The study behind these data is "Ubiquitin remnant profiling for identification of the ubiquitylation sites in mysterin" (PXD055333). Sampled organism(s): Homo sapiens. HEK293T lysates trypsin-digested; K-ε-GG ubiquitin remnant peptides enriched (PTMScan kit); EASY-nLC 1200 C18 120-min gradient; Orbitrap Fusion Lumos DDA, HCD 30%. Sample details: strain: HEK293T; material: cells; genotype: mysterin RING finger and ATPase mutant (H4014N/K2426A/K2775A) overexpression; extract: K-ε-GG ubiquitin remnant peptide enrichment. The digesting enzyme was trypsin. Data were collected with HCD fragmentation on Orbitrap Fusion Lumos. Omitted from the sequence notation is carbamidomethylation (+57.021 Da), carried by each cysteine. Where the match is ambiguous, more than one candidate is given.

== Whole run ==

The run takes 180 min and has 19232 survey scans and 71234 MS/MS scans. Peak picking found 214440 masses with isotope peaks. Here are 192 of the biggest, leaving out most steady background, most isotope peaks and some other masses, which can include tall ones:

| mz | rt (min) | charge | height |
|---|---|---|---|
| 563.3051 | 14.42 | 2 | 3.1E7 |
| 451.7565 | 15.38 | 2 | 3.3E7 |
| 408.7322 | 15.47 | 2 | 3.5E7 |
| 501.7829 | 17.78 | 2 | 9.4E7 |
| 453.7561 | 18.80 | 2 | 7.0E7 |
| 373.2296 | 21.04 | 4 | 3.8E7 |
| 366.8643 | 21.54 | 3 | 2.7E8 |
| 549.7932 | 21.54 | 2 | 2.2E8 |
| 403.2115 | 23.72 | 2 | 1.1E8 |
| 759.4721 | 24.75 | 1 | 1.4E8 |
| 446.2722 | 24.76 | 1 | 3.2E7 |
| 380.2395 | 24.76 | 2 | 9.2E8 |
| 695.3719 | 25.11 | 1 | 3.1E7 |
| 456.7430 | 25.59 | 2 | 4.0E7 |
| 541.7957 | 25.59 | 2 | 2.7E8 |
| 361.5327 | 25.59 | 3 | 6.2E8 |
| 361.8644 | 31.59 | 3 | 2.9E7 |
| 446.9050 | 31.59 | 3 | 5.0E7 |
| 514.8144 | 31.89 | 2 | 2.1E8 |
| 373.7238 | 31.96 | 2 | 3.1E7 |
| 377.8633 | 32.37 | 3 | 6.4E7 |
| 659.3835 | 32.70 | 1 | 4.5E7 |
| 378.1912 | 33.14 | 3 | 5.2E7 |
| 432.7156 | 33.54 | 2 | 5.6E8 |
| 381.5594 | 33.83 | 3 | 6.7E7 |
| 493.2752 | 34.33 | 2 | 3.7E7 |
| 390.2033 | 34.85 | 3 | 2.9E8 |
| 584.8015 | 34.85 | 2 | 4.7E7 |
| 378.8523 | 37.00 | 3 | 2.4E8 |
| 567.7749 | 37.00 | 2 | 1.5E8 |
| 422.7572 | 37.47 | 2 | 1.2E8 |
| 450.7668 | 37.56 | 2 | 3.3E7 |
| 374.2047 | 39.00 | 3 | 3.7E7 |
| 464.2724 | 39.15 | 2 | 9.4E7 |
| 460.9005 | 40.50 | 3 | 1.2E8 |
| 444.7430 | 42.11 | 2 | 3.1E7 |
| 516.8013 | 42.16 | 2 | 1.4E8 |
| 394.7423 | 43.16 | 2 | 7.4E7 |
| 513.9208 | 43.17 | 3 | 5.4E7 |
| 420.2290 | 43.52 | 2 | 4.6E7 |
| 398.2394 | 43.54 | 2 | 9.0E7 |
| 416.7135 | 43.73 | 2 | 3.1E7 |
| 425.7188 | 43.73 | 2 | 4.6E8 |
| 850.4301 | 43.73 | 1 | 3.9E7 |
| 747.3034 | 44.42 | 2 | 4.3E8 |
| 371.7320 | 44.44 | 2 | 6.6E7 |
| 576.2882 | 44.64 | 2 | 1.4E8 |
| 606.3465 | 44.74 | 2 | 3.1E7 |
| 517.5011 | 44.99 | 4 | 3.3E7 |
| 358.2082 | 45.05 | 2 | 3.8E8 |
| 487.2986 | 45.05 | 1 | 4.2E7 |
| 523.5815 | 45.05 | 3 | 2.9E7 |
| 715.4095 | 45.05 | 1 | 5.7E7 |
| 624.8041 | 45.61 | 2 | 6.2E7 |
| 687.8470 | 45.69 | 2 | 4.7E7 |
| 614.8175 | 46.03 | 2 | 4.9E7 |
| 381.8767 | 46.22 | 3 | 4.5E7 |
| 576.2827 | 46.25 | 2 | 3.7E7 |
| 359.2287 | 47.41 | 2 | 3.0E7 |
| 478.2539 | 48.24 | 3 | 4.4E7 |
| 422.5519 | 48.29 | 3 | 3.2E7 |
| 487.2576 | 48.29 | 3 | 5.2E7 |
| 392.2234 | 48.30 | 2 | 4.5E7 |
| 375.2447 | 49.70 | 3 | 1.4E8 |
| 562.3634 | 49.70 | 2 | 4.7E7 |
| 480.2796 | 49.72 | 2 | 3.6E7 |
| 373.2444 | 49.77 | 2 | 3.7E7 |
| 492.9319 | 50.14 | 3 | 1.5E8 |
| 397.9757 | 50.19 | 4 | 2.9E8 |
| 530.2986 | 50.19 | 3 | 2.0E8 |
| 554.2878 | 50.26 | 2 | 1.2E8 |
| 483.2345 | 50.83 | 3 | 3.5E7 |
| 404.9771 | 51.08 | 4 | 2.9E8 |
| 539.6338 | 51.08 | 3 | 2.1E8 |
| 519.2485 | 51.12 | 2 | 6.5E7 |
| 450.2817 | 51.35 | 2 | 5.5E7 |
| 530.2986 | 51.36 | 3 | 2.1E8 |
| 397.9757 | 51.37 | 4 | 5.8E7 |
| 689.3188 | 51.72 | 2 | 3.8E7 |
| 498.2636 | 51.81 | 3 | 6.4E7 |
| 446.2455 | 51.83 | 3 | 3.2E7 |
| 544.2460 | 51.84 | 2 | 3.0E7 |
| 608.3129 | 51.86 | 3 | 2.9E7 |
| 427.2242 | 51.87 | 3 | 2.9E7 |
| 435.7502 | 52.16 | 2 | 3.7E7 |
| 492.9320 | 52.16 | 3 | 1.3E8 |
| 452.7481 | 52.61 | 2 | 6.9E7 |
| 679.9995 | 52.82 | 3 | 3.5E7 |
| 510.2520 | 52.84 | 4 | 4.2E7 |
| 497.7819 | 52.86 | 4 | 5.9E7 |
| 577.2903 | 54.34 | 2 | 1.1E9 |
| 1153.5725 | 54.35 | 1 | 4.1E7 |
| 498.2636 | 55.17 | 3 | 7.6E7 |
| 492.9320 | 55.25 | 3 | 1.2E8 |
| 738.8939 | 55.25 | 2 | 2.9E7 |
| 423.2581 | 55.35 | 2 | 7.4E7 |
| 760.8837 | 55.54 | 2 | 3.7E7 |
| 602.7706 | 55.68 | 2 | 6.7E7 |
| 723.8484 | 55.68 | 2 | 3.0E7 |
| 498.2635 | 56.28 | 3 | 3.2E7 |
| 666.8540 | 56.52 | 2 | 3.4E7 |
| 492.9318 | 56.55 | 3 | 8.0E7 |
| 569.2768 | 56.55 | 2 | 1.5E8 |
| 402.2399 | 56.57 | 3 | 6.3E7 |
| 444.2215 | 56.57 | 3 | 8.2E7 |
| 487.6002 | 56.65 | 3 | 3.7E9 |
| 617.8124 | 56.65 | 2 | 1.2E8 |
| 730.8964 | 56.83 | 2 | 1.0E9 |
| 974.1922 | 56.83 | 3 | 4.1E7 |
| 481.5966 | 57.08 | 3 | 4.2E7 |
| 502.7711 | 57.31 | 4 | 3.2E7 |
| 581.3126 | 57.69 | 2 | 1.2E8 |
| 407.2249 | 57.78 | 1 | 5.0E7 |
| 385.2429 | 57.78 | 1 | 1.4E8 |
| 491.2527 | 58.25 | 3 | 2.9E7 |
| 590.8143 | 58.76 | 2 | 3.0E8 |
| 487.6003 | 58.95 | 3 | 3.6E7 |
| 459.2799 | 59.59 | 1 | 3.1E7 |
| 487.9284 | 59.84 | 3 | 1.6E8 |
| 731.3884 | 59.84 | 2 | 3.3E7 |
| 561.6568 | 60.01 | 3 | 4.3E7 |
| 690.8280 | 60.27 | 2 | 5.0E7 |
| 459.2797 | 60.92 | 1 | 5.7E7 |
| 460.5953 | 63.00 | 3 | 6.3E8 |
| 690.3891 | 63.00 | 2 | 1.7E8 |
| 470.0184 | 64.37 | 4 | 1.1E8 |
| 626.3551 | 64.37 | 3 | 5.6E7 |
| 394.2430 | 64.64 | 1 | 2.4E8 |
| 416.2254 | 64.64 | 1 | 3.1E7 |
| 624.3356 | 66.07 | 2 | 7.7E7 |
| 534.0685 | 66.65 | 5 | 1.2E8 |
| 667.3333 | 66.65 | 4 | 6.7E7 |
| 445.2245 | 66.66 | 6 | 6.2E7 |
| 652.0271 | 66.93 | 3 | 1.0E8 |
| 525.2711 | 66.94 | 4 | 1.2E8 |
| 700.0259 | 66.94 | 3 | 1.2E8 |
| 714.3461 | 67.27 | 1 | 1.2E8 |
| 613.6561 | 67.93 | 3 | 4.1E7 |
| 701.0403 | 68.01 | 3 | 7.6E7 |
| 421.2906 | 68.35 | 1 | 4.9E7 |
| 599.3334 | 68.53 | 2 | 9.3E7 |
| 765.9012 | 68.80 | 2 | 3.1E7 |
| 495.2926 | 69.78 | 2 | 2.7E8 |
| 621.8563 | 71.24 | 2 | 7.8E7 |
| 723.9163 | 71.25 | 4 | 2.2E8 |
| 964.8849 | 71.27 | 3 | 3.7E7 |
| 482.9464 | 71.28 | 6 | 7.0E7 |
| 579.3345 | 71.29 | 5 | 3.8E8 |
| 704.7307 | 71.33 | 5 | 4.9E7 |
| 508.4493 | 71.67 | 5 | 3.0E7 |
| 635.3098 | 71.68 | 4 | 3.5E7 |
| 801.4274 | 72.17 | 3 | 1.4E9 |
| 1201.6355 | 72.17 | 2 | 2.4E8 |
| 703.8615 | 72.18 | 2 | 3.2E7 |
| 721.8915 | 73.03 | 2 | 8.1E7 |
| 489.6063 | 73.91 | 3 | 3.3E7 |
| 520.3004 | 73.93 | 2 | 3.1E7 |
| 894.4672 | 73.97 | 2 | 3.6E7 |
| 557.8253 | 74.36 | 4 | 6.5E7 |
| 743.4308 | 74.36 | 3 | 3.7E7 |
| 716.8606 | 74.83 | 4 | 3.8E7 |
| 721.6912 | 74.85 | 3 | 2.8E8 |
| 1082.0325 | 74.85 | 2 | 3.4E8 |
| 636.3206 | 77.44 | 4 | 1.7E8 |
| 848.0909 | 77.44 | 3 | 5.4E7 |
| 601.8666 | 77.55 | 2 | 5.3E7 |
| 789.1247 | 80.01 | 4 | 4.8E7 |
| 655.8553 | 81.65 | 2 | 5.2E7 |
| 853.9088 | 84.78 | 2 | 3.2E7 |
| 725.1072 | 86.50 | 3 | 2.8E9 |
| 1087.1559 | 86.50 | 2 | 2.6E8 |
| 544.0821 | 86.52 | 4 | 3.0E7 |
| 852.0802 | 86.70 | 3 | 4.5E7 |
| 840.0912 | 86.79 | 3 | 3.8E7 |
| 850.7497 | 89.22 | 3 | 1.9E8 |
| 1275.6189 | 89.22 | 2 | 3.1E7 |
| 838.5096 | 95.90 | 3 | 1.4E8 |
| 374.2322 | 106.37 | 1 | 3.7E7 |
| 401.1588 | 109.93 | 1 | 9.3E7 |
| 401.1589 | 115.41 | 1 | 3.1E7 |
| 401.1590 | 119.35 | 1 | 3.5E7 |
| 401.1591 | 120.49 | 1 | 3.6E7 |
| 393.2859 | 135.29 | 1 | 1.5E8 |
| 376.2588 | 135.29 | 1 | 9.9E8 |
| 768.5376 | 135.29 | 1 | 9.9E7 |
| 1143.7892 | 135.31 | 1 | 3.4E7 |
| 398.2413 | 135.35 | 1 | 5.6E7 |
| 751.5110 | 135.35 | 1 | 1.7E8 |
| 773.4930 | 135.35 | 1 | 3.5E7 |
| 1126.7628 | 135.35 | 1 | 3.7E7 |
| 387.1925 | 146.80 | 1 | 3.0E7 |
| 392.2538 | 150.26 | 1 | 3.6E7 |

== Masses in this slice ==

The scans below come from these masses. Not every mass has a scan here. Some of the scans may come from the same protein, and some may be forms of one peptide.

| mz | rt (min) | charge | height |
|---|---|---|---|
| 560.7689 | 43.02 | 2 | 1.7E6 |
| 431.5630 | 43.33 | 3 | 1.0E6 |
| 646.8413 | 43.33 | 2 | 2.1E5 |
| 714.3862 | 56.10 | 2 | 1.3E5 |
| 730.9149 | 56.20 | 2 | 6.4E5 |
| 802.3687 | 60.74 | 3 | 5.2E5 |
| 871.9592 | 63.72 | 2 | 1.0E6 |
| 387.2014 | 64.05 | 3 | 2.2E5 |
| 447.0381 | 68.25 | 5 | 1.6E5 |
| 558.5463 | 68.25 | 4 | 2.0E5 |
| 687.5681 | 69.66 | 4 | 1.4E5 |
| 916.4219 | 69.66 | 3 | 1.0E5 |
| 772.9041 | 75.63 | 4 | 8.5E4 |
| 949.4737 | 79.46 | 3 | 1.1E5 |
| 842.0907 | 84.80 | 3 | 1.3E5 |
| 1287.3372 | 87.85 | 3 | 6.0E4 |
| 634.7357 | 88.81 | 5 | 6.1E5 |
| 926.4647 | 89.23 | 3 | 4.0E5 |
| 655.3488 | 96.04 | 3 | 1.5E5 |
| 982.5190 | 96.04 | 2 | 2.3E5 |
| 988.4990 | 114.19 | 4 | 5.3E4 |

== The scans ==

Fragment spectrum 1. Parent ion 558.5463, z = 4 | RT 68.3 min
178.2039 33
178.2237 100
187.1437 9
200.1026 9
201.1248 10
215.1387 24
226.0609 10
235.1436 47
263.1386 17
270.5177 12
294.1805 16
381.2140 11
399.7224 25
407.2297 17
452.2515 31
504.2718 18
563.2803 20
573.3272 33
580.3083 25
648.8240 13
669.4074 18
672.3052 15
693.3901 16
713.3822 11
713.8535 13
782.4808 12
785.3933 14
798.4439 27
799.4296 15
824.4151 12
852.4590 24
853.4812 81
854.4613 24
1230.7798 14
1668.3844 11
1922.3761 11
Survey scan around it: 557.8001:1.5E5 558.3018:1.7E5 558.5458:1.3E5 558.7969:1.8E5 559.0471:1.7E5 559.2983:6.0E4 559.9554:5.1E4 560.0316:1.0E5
Ion assignments:
  294.1805 y2
  381.2140 y3
  452.2515 y4
  580.3083 y5
  693.3901 y6
  672.3052 b5
  785.3933 b6
  563.2803 y5-NH3
  215.1387 a2
Candidates, best first: {"LEHEYIHNFK(gg)LLQASFK": "90%"}

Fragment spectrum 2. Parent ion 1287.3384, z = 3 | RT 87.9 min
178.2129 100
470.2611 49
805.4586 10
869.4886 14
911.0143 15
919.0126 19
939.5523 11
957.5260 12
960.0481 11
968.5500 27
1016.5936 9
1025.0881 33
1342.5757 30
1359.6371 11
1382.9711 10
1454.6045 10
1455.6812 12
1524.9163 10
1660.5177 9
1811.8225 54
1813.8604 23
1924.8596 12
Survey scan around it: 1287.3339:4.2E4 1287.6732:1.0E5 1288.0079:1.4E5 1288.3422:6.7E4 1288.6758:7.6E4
Ion assignments:
  470.2611 y4
  1454.6045 y13
  1811.8225 y16
  939.5523 b9
  805.4586 b15 2+
  869.4886 b16 2+
  919.0126 b17 2+
  968.5500 b18 2+
  1025.0881 b19 2+
  960.0481 b18-NH3 2+
  1016.5936 b19-NH3 2+
Candidates, best first: {"KPLLESGTLGTK(gg)GNVQVVIPFLTESYSSSQDPPEK": "45%", "K(gg)PLLESGTLGTKGNVQVVIPFLTESYSSSQDPPEK": "15%"}
The doubt is over which residue is modified.

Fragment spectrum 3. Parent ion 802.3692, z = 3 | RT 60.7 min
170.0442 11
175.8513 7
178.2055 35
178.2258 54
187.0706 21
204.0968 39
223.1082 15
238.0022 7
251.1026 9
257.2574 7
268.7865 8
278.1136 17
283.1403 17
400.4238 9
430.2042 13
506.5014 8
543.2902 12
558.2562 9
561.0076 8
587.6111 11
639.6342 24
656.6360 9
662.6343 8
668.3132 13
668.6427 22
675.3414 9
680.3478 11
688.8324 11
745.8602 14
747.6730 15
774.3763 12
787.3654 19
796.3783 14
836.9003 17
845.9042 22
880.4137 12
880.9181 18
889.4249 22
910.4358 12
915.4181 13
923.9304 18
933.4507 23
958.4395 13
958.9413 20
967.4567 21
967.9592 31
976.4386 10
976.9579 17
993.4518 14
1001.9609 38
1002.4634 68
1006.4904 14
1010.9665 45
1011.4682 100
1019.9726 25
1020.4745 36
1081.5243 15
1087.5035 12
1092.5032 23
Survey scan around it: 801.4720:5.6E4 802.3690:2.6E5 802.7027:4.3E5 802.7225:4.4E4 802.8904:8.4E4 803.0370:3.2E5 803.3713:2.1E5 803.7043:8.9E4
Ion assignments: no ion series assigned
Candidates, best first: no peptide assigned

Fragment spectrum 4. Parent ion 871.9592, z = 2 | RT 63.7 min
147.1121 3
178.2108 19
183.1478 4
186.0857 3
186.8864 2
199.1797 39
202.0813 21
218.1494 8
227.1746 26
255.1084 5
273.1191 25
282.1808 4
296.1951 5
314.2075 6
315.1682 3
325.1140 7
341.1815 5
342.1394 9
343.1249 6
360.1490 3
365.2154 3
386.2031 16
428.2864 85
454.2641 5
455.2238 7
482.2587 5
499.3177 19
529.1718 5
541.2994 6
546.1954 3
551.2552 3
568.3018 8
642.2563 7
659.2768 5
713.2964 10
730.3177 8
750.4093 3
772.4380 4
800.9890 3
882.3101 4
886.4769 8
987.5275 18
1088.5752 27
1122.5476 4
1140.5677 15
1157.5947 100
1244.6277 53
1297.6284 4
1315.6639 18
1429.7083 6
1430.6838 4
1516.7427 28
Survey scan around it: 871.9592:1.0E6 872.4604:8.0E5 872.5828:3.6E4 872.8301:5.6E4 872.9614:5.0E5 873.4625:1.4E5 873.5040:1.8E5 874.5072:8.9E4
Ion assignments: no ion series assigned
Candidates, best first: unknown

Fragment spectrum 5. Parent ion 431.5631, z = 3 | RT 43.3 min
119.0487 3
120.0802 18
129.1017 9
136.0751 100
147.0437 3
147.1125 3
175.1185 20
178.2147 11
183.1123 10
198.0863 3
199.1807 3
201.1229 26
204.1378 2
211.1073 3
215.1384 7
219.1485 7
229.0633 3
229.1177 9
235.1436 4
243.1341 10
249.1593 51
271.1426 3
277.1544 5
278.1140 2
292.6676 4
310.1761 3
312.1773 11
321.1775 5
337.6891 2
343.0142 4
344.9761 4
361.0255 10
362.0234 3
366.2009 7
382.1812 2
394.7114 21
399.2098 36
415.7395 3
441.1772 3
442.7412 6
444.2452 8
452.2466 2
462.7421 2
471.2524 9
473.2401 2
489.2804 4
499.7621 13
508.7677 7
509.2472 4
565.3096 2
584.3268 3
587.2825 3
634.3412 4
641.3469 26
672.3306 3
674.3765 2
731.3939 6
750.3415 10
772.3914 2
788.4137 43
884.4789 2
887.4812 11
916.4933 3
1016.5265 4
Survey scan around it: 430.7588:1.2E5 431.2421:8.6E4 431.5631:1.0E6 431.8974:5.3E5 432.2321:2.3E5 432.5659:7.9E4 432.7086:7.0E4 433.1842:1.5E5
Ion assignments:
  175.1185 y1
  312.1773 y2
  399.2098 y3
  641.3469 y4
  321.1775 y4 2+
  788.4137 y5
  394.7114 y5 2+
  887.4812 y6
  444.2452 y6 2+
  1016.5265 y7
  508.7677 y7 2+
  565.3096 y8 2+
  277.1544 b2
  382.1812 y3-NH3
  499.7621 y7-H2O 2+
  249.1593 a2
  201.1229 internal-EV-CO
  211.1073 internal-EV-H2O
  215.1384 internal-IE-CO
  229.1177 internal-EV
  243.1341 internal-IE
  489.2804 internal-VFK(gg)
  120.0802 F immonium
  136.0751 Y immonium
Candidates, best first: {"YIEVFK(gg)SHR": "99%"}

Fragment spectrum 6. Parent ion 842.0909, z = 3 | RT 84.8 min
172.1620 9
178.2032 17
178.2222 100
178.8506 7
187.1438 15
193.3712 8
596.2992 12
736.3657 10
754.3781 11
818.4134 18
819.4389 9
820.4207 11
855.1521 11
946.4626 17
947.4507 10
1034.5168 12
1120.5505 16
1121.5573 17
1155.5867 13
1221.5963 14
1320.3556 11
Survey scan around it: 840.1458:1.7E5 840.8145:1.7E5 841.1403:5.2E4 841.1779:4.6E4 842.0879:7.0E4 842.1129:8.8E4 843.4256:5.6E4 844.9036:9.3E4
Ion assignments:
  818.4134 y7
  946.4626 y9
  1120.5505 y11
  1221.5963 y12
  736.3657 b6-NH3
  1121.5573 y11 iso1
Candidates, best first: {"QLLHNFPPDQLTSSGAPFWSGPK": "60%"}

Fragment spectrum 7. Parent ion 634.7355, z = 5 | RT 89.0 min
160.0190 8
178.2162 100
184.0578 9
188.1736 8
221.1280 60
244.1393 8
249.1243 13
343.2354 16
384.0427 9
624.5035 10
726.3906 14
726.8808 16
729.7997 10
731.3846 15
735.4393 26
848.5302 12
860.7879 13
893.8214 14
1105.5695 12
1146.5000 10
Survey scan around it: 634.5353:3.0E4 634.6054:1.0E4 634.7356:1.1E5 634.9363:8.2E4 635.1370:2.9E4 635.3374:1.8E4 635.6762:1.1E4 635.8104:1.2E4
Ion assignments: no ion series assigned
Candidates, best first: no confident match

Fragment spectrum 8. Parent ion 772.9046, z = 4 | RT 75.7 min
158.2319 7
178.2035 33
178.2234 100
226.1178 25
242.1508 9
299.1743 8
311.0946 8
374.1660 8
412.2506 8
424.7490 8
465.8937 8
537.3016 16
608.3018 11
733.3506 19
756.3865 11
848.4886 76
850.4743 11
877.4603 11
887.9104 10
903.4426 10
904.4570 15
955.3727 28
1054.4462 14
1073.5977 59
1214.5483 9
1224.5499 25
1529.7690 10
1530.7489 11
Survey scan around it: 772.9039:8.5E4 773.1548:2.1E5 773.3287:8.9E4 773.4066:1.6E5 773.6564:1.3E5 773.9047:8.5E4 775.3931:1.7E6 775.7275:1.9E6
Ion assignments:
  848.4886 y8
  424.7490 y8 2+
  1073.5977 y10
  537.3016 y10 2+
  374.1660 b4
  756.3865 b8
Candidates, best first: {"GTQSLPTASASK(gg)FPSSGPVTPQPTALTFAK": "60%"}

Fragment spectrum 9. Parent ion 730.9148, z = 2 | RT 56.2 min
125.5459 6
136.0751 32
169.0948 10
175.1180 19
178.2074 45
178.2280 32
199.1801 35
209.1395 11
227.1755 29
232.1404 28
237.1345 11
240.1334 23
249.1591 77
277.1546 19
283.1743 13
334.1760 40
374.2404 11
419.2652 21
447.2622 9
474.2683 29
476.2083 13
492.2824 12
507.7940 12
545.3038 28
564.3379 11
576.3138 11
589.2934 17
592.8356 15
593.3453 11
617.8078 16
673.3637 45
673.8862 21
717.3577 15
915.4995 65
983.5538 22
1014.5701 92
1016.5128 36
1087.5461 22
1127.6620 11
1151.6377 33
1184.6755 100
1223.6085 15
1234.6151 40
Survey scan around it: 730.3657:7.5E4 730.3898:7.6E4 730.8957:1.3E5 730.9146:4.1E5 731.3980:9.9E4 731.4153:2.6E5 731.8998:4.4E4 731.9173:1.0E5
Ion assignments:
  175.1180 y1
  474.2683 y4
  545.3038 y5
  673.3637 y6
  915.4995 y7
  1014.5701 y8
  507.7940 y8 2+
  1127.6620 y9
  564.3379 y9 2+
  1184.6755 y10
  592.8356 y10 2+
  277.1546 b2
  334.1760 b3
  447.2622 b4
  249.1591 a2
  419.2652 a4
  136.0751 Y immonium
Candidates, best first: {"YIGIVK(gg)QAGLER": "99%"}

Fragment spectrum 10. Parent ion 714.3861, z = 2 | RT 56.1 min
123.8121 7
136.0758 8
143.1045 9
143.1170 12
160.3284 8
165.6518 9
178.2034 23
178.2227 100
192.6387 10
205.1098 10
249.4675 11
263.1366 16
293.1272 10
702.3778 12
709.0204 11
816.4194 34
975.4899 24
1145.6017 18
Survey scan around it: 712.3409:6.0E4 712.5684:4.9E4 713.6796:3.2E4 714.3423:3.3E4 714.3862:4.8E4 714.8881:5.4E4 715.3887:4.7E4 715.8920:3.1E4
Ion assignments:
  816.4194 y7
  263.1366 b2
  136.0758 Y immonium
Candidates, best first: {"VYIVHGVQEDLR": "60%"}

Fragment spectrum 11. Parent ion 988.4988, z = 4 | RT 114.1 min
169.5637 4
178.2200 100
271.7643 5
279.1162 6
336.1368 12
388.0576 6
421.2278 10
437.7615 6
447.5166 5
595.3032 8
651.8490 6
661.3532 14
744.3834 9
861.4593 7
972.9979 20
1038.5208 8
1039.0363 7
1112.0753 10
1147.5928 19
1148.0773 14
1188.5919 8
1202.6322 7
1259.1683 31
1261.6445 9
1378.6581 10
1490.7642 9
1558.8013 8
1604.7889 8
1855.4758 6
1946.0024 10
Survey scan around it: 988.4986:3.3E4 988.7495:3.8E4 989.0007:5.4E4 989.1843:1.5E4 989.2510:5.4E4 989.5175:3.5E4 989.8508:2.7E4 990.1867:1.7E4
Ion assignments:
  661.3532 y7
  861.4593 y9
  1147.5928 y12
  1490.7642 y14
  972.9979 y18 2+
  1038.5208 y19 2+
  1188.5919 b11
  1558.8013 b15
Candidates, best first: {"TGCVDLTITNLLEGAVAFMPEDITK(gg)GTQSLPTASASK": "60%"}

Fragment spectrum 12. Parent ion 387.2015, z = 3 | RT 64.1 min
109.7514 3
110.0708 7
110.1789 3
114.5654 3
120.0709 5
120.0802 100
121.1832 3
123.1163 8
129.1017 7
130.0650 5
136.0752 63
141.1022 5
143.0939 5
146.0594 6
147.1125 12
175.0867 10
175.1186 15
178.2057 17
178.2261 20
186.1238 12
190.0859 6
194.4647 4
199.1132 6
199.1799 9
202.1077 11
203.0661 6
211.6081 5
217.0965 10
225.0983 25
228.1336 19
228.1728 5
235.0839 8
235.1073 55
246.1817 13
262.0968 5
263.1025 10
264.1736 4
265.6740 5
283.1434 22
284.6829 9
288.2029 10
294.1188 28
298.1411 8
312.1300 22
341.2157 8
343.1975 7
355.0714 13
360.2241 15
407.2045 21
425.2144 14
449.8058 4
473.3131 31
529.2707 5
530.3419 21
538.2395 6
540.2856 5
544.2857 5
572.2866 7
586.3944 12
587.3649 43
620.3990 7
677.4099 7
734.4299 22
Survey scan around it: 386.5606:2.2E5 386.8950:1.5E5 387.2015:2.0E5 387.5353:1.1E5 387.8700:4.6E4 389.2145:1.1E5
Ion assignments:
  175.1186 y1
  288.2029 y2
  530.3419 y3
  265.6740 y3 2+
  587.3649 y4
  734.4299 y5
  263.1025 b2
  235.1073 a2
  120.0802 F immonium
  136.0752 Y immonium
Candidates, best first: {"DFYFGK(gg)LR": "99%"}
Likely co-fragmented peptide: SHSIFLINVK, 3+, precursor 386.56. Ions: y1 147.1125, b2 225.0983, y2 246.1817, b3 312.1300, y3 360.2241, b4 425.2144, b5 572.2866, y5 586.3944

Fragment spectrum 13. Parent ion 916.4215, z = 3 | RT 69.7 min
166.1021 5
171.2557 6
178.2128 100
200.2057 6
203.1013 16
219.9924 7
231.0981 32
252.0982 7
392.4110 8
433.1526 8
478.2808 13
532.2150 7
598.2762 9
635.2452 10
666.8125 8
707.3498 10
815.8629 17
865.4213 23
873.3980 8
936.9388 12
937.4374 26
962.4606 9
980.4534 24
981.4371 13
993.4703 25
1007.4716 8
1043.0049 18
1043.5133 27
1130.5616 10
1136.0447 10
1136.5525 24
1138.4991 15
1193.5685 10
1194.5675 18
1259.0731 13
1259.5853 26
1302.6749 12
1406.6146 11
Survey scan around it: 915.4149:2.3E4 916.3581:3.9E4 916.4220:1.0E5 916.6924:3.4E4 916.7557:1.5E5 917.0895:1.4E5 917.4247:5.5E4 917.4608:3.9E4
Ion assignments:
  478.2808 y4
  707.3498 y6
  865.4213 y8
  980.4534 y9
  1138.4991 y11
  1406.6146 y14
  815.8629 y16 2+
  936.9388 y17 2+
  993.4703 y18 2+
  1043.0049 y19 2+
  1136.0447 y20 2+
  1193.5685 y21 2+
  1259.0731 y22 2+
  231.0981 b2
  203.1013 a2
  433.1526 internal-MDW
  937.4374 y17 2+ iso1
  1043.5133 y19 2+ iso1
  1136.5525 y20 2+ iso1
  1259.5853 y22 2+ iso1
Candidates, best first: {"TEMDWVLK(gg)HSGPNSADSANDGFVR": "99%"}

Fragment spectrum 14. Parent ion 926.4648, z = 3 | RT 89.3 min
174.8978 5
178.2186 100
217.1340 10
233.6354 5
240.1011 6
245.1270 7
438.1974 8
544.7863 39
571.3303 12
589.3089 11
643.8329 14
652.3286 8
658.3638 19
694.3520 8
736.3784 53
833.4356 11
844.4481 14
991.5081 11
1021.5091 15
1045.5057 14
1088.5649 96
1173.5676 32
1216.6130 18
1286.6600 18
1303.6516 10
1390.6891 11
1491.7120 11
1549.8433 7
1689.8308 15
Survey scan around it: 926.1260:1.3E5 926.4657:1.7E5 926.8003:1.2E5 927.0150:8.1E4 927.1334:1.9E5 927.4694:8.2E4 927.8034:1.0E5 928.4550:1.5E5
Ion assignments:
  571.3303 y4
  658.3638 y5
  844.4481 y6
  991.5081 y7
  1088.5649 y8
  544.7863 y8 2+
  1216.6130 y10
  1303.6516 y11
  652.3286 y11 2+
  1390.6891 y12
  1491.7120 y13
  1021.5091 y18 2+
  589.3089 b5
  736.3784 b6
  833.4356 b7
  1045.5057 b9
  1173.5676 b10
  1286.6600 b11
  643.8329 b11 2+
  694.3520 b12 2+
  1689.8308 b16
  217.1340 internal-FP-CO
  245.1270 internal-FP
  438.1974 internal-PPDQ
Candidates, best first: {"(pyro)-QLLHNFPPDQLTSSGAPFWSGPK(gg)R": "99%"}

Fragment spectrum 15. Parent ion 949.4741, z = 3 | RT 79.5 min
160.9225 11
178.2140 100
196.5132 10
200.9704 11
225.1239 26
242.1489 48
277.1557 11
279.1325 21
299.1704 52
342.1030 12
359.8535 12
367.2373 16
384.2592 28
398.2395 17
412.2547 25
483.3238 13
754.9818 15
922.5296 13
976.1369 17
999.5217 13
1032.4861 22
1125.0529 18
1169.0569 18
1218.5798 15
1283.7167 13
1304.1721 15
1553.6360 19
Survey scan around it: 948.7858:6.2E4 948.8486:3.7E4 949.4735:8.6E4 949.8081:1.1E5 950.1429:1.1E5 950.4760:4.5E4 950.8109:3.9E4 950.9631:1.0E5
Ion assignments: no ion series assigned
Candidates, best first: unassigned

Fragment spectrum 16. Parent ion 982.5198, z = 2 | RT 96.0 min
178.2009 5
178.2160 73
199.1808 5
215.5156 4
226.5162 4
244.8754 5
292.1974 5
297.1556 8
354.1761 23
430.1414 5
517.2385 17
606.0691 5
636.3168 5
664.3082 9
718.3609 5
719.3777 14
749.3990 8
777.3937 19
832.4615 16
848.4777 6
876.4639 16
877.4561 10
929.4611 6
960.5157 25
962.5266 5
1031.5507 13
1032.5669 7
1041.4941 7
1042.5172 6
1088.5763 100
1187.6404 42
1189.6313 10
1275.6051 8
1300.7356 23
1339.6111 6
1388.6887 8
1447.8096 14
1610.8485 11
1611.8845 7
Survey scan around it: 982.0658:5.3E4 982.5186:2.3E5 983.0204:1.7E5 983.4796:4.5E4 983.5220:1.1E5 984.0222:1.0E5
Ion assignments:
  719.3777 y6
  832.4615 y7
  960.5157 y9
  1031.5507 y10
  1088.5763 y11
  1187.6404 y12
  1300.7356 y13
  1447.8096 y14
  1610.8485 y15
  354.1761 b2
  517.2385 b3
  664.3082 b4
  777.3937 b5
  876.4639 b6
  636.3168 a4
  749.3990 a5
Candidates, best first: {"(pyro)-QK(gg)YFLVGAGAIGCELLK": "99%"}

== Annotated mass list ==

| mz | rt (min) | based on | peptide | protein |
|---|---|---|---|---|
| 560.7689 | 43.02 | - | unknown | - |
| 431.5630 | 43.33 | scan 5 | YIEVFK(gg)SHR | HNRNPF |
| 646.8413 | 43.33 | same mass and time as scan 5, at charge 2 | YIEVFK(gg)SHR | HNRNPF |
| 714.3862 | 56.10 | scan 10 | VYIVHGVQEDLR (uncertain) | EXOSC7, if the peptide is right |
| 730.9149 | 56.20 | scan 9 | YIGIVK(gg)QAGLER | HNRNPF |
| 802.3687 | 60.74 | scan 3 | unknown | - |
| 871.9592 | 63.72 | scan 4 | unknown | - |
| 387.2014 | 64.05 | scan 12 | DFYFGK(gg)LR | MAPRE2 (or a close relative) |
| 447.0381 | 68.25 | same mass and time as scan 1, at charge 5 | LEHEYIHNFK(gg)LLQASFK | MAPRE2 |
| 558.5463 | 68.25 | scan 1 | LEHEYIHNFK(gg)LLQASFK | MAPRE2 |
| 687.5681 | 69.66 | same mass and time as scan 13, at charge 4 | TEMDWVLK(gg)HSGPNSADSANDGFVR | HNRNPF |
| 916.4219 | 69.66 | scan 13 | TEMDWVLK(gg)HSGPNSADSANDGFVR | HNRNPF |
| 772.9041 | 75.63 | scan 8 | GTQSLPTASASK(gg)FPSSGPVTPQPTALTFAK (uncertain) | AUP1, if the peptide is right |
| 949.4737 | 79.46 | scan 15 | unknown | - |
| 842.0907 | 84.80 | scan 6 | QLLHNFPPDQLTSSGAPFWSGPK (uncertain) | UBA1, if the peptide is right |
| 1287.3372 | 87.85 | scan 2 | KPLLESGTLGTK(gg)GNVQVVIPFLTESYSSSQDPPEK (only a guess) | UBA1, if the peptide is right |
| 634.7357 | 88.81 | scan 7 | unknown | - |
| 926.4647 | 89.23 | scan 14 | (pyro)-QLLHNFPPDQLTSSGAPFWSGPK(gg)R | UBA1 |
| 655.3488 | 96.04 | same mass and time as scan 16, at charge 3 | (pyro)-QK(gg)YFLVGAGAIGCELLK | UBA1 |
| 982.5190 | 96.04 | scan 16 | (pyro)-QK(gg)YFLVGAGAIGCELLK | UBA1 |
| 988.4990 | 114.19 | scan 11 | TGCVDLTITNLLEGAVAFMPEDITK(gg)GTQSLPTASASK (uncertain) | AUP1, if the peptide is right |

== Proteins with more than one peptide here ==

- Scans 1 and 12: 2 peptides of Microtubule-associated protein RP/EB family member 2 (MAPRE2, Q15555). These scans cover residues 110-126 and 266-273 of its 327 residues. 1 of the peptides could also come from a close relative.
- Scans 5, 9 and 13: 3 peptides of Heterogeneous nuclear ribonucleoprotein F (HNRNPF, P52597). These scans cover residues 82-114 and 219-230 of its 415 residues.
- Scans 14 and 16: 2 peptides of Ubiquitin-like modifier-activating enzyme 1 (UBA1, P22314). These scans cover residues 469-485 and 724-747 of its 1058 residues. Scans 2 and 6 may belong here too.